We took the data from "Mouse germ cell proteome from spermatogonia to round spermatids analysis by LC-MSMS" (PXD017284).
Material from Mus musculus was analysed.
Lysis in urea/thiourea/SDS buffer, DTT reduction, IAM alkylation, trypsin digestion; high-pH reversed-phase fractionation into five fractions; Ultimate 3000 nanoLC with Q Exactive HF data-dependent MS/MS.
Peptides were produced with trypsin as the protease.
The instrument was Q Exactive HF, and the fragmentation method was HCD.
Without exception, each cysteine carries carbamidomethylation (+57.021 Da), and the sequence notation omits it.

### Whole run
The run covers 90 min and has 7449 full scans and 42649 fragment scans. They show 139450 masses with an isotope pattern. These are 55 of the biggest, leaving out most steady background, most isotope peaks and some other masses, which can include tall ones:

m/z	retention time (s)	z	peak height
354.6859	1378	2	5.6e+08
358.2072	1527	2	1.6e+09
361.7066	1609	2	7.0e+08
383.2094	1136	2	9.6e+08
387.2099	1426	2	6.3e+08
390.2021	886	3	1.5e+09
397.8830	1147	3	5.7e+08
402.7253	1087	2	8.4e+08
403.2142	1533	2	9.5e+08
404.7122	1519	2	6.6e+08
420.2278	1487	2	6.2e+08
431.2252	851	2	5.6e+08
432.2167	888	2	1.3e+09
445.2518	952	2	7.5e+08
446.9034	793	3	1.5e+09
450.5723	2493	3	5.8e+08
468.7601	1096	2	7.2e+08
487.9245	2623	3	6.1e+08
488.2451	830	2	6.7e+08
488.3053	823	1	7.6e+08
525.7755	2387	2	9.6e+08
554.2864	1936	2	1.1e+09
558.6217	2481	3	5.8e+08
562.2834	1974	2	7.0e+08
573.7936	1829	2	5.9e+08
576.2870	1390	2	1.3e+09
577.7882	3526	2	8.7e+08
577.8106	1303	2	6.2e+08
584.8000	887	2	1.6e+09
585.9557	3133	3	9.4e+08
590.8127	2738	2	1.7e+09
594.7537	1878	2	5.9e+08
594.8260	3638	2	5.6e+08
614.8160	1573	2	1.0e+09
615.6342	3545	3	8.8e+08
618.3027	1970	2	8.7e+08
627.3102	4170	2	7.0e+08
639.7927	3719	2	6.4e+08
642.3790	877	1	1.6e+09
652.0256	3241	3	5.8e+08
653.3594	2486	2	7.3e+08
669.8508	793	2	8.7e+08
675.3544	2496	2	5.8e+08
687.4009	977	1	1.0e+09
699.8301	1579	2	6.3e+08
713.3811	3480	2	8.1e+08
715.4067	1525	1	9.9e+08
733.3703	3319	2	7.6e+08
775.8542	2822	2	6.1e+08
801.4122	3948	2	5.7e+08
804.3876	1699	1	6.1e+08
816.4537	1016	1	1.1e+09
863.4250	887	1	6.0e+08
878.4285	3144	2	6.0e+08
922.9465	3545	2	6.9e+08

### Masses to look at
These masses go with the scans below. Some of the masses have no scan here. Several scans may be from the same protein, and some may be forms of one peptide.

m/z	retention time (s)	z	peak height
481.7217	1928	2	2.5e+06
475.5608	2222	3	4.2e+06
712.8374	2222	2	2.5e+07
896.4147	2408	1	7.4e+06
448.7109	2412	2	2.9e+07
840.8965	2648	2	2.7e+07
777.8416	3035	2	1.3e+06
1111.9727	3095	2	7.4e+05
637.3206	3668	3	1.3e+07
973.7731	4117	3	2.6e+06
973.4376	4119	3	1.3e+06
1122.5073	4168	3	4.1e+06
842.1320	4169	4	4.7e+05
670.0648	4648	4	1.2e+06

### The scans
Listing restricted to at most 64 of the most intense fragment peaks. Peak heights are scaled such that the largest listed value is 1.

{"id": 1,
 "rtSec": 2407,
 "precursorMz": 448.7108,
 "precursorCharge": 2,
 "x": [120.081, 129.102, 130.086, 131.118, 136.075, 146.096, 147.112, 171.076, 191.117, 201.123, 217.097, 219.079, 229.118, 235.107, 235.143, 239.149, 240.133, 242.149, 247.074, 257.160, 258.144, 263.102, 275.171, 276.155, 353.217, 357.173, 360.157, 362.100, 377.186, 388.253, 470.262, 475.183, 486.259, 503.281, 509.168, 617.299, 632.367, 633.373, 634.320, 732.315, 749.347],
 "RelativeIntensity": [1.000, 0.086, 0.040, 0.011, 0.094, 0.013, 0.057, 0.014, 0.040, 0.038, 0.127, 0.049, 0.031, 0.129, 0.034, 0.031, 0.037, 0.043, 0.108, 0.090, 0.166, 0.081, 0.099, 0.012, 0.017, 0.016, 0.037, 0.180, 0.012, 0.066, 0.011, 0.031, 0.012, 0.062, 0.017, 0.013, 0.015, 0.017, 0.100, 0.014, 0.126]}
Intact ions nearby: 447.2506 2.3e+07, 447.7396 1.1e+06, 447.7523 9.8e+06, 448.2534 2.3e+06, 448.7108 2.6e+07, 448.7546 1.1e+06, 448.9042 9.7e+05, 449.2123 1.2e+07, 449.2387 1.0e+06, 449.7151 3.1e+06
Ion assignments: 120.081 -> immonium F; 129.102 -> y1-H2O; 130.086 -> y1-NH3; 147.112 -> y1; 201.123 -> DI-CO internal; 219.079 -> DM-CO internal; 229.118 -> DI internal; 235.107 -> a2; 242.149 -> IQ internal; 247.074 -> DM internal; 257.160 -> y2-H2O; 258.144 -> y2-NH3; 263.102 -> b2; 275.171 -> y2; 357.173 -> DIQ internal; 360.157 -> MDI internal; 362.100 -> DMD internal; 388.253 -> y3; 475.183 -> DMDI internal; 486.259 -> y4-NH3; 503.281 -> y4; 509.168 -> b4; 617.299 -> y5-NH3; 634.320 -> y5; 749.347 -> y6
Possible identities:
1) FDMDIQK | 99%

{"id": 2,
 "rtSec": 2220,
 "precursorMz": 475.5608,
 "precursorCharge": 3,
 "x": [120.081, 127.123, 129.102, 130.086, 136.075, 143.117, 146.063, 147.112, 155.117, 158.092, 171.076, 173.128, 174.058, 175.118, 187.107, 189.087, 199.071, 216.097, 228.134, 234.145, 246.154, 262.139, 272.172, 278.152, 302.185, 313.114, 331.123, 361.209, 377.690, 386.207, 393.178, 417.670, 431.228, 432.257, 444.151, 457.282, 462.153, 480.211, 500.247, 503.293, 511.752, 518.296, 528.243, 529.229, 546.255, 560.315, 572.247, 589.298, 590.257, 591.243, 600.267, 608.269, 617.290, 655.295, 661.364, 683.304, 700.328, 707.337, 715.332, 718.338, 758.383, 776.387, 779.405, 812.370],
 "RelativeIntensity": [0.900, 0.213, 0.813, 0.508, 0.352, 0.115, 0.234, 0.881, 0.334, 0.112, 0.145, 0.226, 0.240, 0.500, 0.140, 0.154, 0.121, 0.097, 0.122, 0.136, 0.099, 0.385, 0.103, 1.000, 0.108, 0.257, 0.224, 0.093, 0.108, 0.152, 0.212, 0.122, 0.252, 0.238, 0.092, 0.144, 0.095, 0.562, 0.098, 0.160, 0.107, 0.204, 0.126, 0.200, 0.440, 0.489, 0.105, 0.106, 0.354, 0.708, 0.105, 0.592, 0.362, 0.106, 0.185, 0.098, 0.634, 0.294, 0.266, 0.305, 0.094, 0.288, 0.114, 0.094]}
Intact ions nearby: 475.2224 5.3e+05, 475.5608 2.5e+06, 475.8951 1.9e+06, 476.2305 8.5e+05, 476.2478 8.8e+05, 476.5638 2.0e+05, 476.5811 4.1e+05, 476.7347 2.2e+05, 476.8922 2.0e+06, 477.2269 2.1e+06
Ion assignments: 120.081 -> immonium F; 127.123 -> a1; 129.102 -> y1-H2O; 130.086 -> y1-NH3; 147.112 -> y1; 155.117 -> b1; 216.097 -> QS internal; 228.134 -> VQ internal; 278.152 -> y2; 302.185 -> b2; 313.114 -> QSD-H2O internal; 331.123 -> QSD internal; 393.178 -> y3; 431.228 -> b3; 480.211 -> y4; 528.243 -> b4-H2O; 529.229 -> b4-NH3; 546.255 -> b4; 589.298 -> a5; 590.257 -> y5-H2O; 591.243 -> y5-NH3; 600.267 -> b5-NH3; 608.269 -> y5; 617.290 -> b5; 700.328 -> b6-H2O; 707.337 -> y6; 718.338 -> b6
Possible identities:
1) [+26.0157]-KFEDATVQSDMK | 90%

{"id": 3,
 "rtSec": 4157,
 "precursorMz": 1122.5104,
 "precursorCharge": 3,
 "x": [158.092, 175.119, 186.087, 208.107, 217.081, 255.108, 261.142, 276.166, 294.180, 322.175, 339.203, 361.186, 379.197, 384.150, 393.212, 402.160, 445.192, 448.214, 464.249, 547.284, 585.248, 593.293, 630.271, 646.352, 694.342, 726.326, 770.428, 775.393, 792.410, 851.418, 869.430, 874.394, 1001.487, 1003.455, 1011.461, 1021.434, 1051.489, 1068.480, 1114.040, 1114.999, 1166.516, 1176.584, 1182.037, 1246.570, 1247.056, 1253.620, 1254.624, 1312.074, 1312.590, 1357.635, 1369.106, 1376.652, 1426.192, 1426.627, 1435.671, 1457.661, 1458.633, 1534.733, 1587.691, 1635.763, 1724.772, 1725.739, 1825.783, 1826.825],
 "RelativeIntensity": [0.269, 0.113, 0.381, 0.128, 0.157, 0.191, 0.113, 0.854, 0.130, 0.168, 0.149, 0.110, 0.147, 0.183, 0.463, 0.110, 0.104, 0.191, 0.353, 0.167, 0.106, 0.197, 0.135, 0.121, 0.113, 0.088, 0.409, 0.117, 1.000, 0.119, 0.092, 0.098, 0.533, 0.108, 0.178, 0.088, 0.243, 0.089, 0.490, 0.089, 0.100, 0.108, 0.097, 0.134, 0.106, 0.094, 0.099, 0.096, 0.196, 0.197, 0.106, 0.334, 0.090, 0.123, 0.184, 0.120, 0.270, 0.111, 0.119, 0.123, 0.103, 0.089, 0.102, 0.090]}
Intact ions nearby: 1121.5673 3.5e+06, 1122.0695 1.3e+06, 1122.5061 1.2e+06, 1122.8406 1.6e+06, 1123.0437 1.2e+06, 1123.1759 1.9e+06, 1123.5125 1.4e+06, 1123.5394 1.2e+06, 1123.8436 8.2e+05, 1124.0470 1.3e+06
Ion assignments: 158.092 -> a2; 175.119 -> y1; 186.087 -> b2; 217.081 -> SE internal; 255.108 -> b3-H2O; 276.166 -> y2; 379.197 -> y7-H2O^2; 384.150 -> b4-H2O; 402.160 -> b4; 445.192 -> SELD internal; 448.214 -> y4; 547.284 -> y5; 630.271 -> b6; 646.352 -> y6; 726.326 -> b7-NH3; 775.393 -> y7; 874.394 -> b8; 1001.487 -> y9; 1011.461 -> y19^2; 1068.480 -> y20^2; 1182.037 -> y22^2; 1246.570 -> y23^2; 1312.074 -> y24^2; 1357.635 -> y13; 1587.691 -> y15; 1825.783 -> y17
Possible identities:
1) NASELDLMEVQNPVTHDDGNANPEEVVGDTR | 99%

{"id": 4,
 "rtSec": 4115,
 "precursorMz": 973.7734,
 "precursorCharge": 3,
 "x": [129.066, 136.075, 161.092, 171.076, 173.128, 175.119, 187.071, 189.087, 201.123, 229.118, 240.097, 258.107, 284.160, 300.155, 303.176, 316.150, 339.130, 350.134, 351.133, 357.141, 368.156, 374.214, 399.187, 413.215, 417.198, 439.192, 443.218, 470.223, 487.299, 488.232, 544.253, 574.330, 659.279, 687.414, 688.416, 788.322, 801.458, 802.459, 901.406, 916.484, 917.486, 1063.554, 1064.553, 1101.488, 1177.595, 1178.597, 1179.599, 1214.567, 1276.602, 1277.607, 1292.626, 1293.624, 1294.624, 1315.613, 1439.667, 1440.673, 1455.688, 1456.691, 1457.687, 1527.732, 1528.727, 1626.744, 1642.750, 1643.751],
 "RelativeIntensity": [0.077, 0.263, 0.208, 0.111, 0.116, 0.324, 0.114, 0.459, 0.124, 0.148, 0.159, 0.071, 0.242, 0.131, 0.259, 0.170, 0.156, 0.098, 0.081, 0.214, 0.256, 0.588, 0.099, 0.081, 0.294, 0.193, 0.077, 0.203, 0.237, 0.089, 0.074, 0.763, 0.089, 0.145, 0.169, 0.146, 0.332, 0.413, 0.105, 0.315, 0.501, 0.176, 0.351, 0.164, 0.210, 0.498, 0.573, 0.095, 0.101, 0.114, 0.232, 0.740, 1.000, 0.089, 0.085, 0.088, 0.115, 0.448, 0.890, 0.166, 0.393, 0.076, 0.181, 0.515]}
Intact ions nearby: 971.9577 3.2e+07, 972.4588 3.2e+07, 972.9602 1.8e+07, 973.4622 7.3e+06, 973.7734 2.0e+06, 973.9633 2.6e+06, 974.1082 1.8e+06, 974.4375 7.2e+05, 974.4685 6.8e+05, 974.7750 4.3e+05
Ion assignments: 240.097 -> b2-H2O; 258.107 -> b2; 368.156 -> b3-H2O; 413.215 -> y3; 439.192 -> b4-H2O; 544.253 -> y4; 659.279 -> y5; 788.322 -> y6; 901.406 -> y7; 1101.488 -> y9; 1214.567 -> y10; 1315.613 -> y11
Possible identities:
1) EQQALNLSECSQSQTLEAIEDMHEK with an M+1 precursor | 75%
2) EQQALKLSECSQSPTMEAIEDMHEK | 15%
More than one peptide fits the precursor and some of the fragments.

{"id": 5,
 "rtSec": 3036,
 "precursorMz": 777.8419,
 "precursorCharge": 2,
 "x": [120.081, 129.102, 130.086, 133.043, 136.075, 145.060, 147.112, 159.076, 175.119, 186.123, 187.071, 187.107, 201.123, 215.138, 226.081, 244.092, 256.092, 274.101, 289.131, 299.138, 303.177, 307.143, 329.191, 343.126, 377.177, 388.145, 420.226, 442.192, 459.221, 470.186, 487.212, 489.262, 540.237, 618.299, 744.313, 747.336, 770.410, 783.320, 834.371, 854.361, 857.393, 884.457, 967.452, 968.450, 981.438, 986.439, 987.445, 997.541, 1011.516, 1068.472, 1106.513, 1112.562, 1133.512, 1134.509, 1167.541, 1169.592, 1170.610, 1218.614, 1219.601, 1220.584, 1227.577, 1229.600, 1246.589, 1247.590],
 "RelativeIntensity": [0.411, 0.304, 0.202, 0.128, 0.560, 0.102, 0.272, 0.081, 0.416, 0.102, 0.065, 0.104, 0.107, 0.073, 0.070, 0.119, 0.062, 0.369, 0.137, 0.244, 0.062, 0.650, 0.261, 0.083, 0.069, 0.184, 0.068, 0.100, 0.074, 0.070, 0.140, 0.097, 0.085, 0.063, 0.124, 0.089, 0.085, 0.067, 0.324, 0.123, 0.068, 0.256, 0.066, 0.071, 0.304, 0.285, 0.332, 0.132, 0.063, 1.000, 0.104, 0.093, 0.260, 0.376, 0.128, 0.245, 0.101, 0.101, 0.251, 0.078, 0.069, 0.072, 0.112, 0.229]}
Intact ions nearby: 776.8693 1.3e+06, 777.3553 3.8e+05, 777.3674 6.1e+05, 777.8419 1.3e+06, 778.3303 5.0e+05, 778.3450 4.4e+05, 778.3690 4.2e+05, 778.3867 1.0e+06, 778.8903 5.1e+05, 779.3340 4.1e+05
Ion assignments: 120.081 -> immonium F; 145.060 -> b2; 175.119 -> y1; 256.092 -> b3-H2O; 274.101 -> b3; 303.177 -> y2; 388.145 -> b4; 459.221 -> a5; 470.186 -> b5-NH3; 487.212 -> b5; 618.299 -> y4; 747.336 -> y5; 834.371 -> y6; 981.438 -> y7; 1068.472 -> y8; 1167.541 -> y9
Possible identities:
1) SGENVSFSEEWQR | 99%
Further peaks fit a co-eluting peptide: TGDLGDINAEQLPGR, charge 2, m/z 778.39; its peaks: 159.076 -> b2; 329.191 -> y3; 770.410 -> y7; 857.393 -> b9; 884.457 -> y8; 986.439 -> b10; 997.541 -> y9; 1112.562 -> y10; 1169.592 -> y11; 1227.577 -> b12

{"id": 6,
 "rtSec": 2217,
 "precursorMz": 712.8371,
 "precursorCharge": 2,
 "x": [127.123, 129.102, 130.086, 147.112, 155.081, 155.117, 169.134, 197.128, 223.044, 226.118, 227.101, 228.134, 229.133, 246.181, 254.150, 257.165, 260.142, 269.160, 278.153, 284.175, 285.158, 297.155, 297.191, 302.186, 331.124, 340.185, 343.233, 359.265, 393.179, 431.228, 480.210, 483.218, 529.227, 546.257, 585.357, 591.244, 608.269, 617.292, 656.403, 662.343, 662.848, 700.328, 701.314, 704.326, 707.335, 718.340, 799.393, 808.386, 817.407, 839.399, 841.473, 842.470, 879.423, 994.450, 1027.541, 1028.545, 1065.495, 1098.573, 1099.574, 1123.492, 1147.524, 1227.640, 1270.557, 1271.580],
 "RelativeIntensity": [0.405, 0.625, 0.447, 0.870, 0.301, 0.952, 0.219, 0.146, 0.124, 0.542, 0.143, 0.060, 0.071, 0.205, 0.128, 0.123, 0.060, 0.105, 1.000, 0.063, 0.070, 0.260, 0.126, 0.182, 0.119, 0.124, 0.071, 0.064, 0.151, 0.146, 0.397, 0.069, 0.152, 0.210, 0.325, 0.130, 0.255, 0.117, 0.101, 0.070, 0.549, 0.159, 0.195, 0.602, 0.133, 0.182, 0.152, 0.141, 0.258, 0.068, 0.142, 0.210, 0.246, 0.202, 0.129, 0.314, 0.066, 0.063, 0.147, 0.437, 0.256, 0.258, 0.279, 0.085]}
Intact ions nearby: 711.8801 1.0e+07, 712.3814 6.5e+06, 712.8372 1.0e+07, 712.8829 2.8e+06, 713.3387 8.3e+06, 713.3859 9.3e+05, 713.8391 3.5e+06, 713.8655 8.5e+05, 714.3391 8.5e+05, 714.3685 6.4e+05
The same neutral mass as scan 2, at another charge and at about the same time. Recurring here: scan 2's b5, b6, y1, y2, y3, y4, y5 and y6.
Ion assignments: 127.123 -> a1; 129.102 -> y1-H2O; 130.086 -> y1-NH3; 147.112 -> y1; 155.117 -> b1; 228.134 -> VQ internal; 260.142 -> y2-H2O; 278.153 -> y2; 284.175 -> b2-H2O; 285.158 -> b2-NH3; 302.186 -> b2; 331.124 -> QSD internal; 393.179 -> y3; 431.228 -> b3; 480.210 -> y4; 529.227 -> b4-NH3; 546.257 -> b4; 591.244 -> y5-NH3; 608.269 -> y5; 617.292 -> b5; 700.328 -> b6-H2O; 701.314 -> b6-NH3; 704.326 -> p-NH3^2; 707.335 -> y6; 718.340 -> b6; 799.393 -> b7-H2O; 808.386 -> y7; 817.407 -> b7; 879.423 -> y8; 994.450 -> y9; 1123.492 -> y10; 1147.524 -> b10; 1270.557 -> y11
Possible identities:
1) [+26.0157]-KFEDATVQSDMK | 90%

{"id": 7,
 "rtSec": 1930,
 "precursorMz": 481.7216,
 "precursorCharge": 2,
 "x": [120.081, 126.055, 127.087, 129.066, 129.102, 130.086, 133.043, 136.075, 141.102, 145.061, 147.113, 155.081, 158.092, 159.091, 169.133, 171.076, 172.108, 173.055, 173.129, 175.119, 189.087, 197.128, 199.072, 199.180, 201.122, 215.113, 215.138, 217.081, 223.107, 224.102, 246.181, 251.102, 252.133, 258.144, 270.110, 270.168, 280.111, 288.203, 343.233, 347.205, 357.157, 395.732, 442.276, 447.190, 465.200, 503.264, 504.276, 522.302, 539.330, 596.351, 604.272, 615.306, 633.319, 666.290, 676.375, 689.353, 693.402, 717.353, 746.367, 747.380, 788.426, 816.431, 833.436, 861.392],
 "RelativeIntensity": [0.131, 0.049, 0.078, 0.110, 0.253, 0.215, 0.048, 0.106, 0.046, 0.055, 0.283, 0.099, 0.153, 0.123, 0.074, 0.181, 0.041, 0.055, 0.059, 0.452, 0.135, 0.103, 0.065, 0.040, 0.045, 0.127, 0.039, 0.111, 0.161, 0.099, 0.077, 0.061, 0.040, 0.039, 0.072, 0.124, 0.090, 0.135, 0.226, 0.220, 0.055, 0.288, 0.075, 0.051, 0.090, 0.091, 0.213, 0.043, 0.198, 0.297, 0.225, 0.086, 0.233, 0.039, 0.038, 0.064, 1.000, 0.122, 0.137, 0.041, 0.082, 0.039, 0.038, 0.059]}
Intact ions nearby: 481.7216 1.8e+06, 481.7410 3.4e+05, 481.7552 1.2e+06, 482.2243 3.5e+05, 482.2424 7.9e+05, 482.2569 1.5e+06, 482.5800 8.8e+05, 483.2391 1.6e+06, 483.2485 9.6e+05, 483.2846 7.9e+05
Ion assignments: 129.102 -> y1-H2O; 130.086 -> y1-NH3; 133.043 -> immonium C(cam); 147.113 -> y1; 159.091 -> immonium W; 189.087 -> a2; 199.072 -> b2-H2O; 217.081 -> b2; 246.181 -> y2; 252.133 -> y4^2; 343.233 -> y3; 503.264 -> y4; 746.367 -> y6; 861.392 -> y7
Possible identities:
1) TDGWCPVK | 99%
Further peaks fit a co-eluting peptide: DGPPGPPGLR, charge 2, m/z 481.76; its peaks: 173.055 -> b2; 175.119 -> y1; 270.110 -> b3; 288.203 -> y2; 442.276 -> y4; 539.330 -> y5; 596.351 -> y6; 693.402 -> y7

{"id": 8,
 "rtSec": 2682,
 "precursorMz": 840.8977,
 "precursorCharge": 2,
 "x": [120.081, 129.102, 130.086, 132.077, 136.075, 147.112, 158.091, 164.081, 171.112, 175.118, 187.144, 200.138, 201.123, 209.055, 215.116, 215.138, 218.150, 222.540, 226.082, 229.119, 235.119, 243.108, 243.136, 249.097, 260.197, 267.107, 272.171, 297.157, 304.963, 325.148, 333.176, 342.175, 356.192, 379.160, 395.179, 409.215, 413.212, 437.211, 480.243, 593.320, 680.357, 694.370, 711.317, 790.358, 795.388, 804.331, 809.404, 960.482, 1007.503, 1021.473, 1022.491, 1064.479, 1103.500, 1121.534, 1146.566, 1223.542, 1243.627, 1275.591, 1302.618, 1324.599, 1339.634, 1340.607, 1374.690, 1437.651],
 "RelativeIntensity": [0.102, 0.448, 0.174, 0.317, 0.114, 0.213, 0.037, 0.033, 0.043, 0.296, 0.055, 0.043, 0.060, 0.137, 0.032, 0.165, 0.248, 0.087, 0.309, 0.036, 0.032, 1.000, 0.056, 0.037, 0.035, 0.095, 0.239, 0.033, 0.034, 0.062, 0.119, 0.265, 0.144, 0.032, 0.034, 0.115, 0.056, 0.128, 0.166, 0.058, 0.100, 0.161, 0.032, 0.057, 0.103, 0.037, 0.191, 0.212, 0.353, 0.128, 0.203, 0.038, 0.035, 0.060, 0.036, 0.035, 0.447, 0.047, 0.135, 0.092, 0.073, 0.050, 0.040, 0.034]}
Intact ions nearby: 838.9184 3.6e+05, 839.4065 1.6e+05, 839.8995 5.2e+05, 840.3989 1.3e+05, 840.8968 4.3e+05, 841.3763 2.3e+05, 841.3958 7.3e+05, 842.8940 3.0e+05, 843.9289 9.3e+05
Ion assignments: 120.081 -> immonium F; 129.102 -> y1-H2O; 130.086 -> y1-NH3; 147.112 -> y1; 171.112 -> VA internal; 187.144 -> TI-CO internal; 200.138 -> y2-H2O; 201.123 -> y2-NH3; 215.116 -> a2; 215.138 -> TI internal; 218.150 -> y2; 226.082 -> b2-NH3; 243.108 -> b2; 325.148 -> b3-NH3; 333.176 -> y3; 342.175 -> b3; 413.212 -> b4; 480.243 -> y4; 593.320 -> y5; 694.370 -> y6; 809.404 -> y7; 1007.503 -> y9; 1121.534 -> y10; 1374.690 -> y13-CH4SO
Possible identities:
1) NQVAM[+15.9949]NPTN[+0.9840]TIFDAK | 99%

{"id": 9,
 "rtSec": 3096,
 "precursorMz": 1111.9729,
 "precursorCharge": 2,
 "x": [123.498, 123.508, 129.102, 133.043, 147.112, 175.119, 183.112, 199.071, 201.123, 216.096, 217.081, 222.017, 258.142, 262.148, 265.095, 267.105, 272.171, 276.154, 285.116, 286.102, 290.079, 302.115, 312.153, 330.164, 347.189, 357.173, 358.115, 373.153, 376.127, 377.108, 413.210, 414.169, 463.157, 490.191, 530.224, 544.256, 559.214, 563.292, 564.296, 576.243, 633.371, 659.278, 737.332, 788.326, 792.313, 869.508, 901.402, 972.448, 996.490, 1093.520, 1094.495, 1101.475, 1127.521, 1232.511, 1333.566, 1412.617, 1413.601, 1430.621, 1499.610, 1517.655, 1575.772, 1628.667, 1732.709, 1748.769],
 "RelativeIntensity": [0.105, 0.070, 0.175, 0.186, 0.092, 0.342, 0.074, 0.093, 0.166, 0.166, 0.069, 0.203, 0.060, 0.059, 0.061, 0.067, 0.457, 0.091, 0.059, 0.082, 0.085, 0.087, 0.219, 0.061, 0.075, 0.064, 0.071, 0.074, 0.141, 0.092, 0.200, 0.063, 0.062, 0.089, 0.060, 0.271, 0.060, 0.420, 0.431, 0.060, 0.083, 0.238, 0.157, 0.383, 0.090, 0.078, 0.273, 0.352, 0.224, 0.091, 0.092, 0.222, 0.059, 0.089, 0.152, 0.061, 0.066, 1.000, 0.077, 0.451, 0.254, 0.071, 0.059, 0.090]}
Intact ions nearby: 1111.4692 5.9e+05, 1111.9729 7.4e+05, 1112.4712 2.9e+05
Ion assignments: 129.102 -> y1-H2O; 133.043 -> immonium C(cam); 147.112 -> y1; 183.112 -> b2-H2O; 199.071 -> SE-H2O internal; 201.123 -> b2; 216.096 -> SQ internal; 217.081 -> SE internal; 258.142 -> y2-H2O; 267.105 -> HE internal; 276.154 -> y2; 290.079 -> EC internal; 312.153 -> b3-H2O; 330.164 -> b3; 358.115 -> CSQ-H2O internal; 376.127 -> CSQ internal; 377.108 -> SEC internal; 413.210 -> y3; 463.157 -> CSQS internal; 490.191 -> b4; 530.224 -> PTMEA internal; 544.256 -> y4; 559.214 -> b5-H2O; 659.278 -> y5; 788.326 -> y6; 792.313 -> b7; 901.402 -> y7; 972.448 -> y8; 1101.475 -> y9; 1232.511 -> y10; 1333.566 -> y11; 1412.617 -> y12-H2O; 1413.601 -> y12-NH3; 1430.621 -> y12; 1517.655 -> y13; 1628.667 -> y14-NH3
Possible identities:
1) LSECSQSPTMEAIEDMHEK with an M+1 precursor | 99%

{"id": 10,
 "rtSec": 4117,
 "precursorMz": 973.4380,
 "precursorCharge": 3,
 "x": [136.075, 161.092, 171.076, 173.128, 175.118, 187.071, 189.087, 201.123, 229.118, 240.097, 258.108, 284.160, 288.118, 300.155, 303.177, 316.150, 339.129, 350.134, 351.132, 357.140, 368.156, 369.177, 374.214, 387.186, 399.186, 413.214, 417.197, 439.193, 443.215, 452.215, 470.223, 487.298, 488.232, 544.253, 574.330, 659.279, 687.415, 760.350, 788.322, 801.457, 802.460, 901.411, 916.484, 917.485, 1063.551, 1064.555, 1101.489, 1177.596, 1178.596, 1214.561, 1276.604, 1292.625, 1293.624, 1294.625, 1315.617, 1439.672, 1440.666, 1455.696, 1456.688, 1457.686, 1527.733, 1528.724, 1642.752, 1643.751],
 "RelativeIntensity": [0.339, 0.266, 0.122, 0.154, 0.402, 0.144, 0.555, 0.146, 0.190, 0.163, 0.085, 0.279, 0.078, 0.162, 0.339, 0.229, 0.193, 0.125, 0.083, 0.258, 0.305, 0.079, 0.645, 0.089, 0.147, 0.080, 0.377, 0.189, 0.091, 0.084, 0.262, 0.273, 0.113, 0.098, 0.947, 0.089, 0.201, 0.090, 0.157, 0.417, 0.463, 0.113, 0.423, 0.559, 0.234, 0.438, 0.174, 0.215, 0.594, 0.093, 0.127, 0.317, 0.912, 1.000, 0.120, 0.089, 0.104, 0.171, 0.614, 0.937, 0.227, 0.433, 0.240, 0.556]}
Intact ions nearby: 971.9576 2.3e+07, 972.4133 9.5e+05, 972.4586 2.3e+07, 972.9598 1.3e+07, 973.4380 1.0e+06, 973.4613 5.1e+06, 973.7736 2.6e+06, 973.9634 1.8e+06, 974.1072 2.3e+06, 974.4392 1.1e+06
Ion assignments: 240.097 -> b2-H2O; 258.108 -> b2; 368.156 -> b3-H2O; 413.214 -> y3; 439.193 -> b4-H2O; 544.253 -> y4; 659.279 -> y5; 788.322 -> y6; 901.411 -> y7; 1101.489 -> y9; 1214.561 -> y10; 1315.617 -> y11
Possible identities:
1) EQQALNLSECSQSQTLEAIEDMHEK | 90%

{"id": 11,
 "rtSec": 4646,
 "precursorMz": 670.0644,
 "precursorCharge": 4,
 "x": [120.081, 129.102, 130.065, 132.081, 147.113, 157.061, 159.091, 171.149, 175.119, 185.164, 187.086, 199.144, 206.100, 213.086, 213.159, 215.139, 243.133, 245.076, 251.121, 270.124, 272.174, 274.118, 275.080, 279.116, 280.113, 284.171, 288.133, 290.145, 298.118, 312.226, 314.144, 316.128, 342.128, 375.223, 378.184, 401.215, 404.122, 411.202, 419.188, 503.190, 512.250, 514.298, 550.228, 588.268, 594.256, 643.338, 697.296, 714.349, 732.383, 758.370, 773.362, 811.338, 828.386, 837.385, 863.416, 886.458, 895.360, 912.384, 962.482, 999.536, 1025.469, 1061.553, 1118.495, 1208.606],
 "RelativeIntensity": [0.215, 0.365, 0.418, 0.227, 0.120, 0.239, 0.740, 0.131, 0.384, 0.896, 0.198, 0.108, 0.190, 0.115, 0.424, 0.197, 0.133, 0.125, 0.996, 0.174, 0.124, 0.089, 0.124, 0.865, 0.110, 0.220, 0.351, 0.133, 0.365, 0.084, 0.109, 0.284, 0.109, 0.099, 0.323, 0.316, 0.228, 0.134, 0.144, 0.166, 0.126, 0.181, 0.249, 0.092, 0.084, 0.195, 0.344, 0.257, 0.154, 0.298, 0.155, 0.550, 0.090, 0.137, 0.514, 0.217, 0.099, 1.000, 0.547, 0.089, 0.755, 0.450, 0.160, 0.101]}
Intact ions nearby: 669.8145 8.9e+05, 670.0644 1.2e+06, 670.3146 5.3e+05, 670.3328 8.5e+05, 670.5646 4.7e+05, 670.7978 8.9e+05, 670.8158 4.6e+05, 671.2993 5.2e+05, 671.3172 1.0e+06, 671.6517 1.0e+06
Ion assignments: 120.081 -> immonium F; 129.102 -> y1-H2O; 147.113 -> y1; 159.091 -> immonium W; 275.080 -> b2; 284.171 -> y2; 404.122 -> b3; 411.202 -> y10^3; 503.190 -> b4; 828.386 -> y14-H2O^2; 837.385 -> y14^2
Possible identities:
1) CNEVLSWLEANQLAEKDEFDHK with an M+2 precursor | 90%

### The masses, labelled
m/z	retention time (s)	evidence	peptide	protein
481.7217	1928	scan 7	TDGWCPVK	Ldah
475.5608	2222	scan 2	[+26.0157]-KFEDATVQSDMK	Hspa2
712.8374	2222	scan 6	[+26.0157]-KFEDATVQSDMK	Hspa2
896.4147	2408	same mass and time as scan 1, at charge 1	FDMDIQK	Predicted gene 10058 (Q62478)
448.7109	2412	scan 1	FDMDIQK	Predicted gene 10058 (Q62478)
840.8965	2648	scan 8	NQVAM[+15.9949]NPTN[+0.9840]TIFDAK	Hspa2
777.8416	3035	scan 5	SGENVSFSEEWQR	Predicted gene 10058 (Q62478)
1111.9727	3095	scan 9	LSECSQSPTMEAIEDMHEK with an M+1 precursor	Predicted gene 10058 (Q62478)
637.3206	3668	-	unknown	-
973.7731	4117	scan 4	EQQALNLSECSQSQTLEAIEDMHEK with an M+1 precursor (uncertain)	a variant or close relative of Predicted gene 10058 (Q62478), if the peptide is right
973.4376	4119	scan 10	EQQALNLSECSQSQTLEAIEDMHEK	a variant or close relative of Predicted gene 10058 (Q62478)
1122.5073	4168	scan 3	NASELDLMEVQNPVTHDDGNANPEEVVGDTR	Predicted gene 10058 (Q62478)
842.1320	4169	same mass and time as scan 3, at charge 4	NASELDLMEVQNPVTHDDGNANPEEVVGDTR	Predicted gene 10058 (Q62478)
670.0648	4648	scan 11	CNEVLSWLEANQLAEKDEFDHK with an M+2 precursor	Hspa1l

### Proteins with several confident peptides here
- Scans 1, 3, 5, 9 and 10: 5 peptides of Predicted gene 10058 (Gm14632, Q62478) or of its close relatives. Scan 4 may belong here too.
- Scans 2, 6 and 8: 2 peptides of Heat shock-related 70 kDa protein 2 (Hspa2, P17156). These scans cover residues 58-72 and 78-89 of its 633 residues.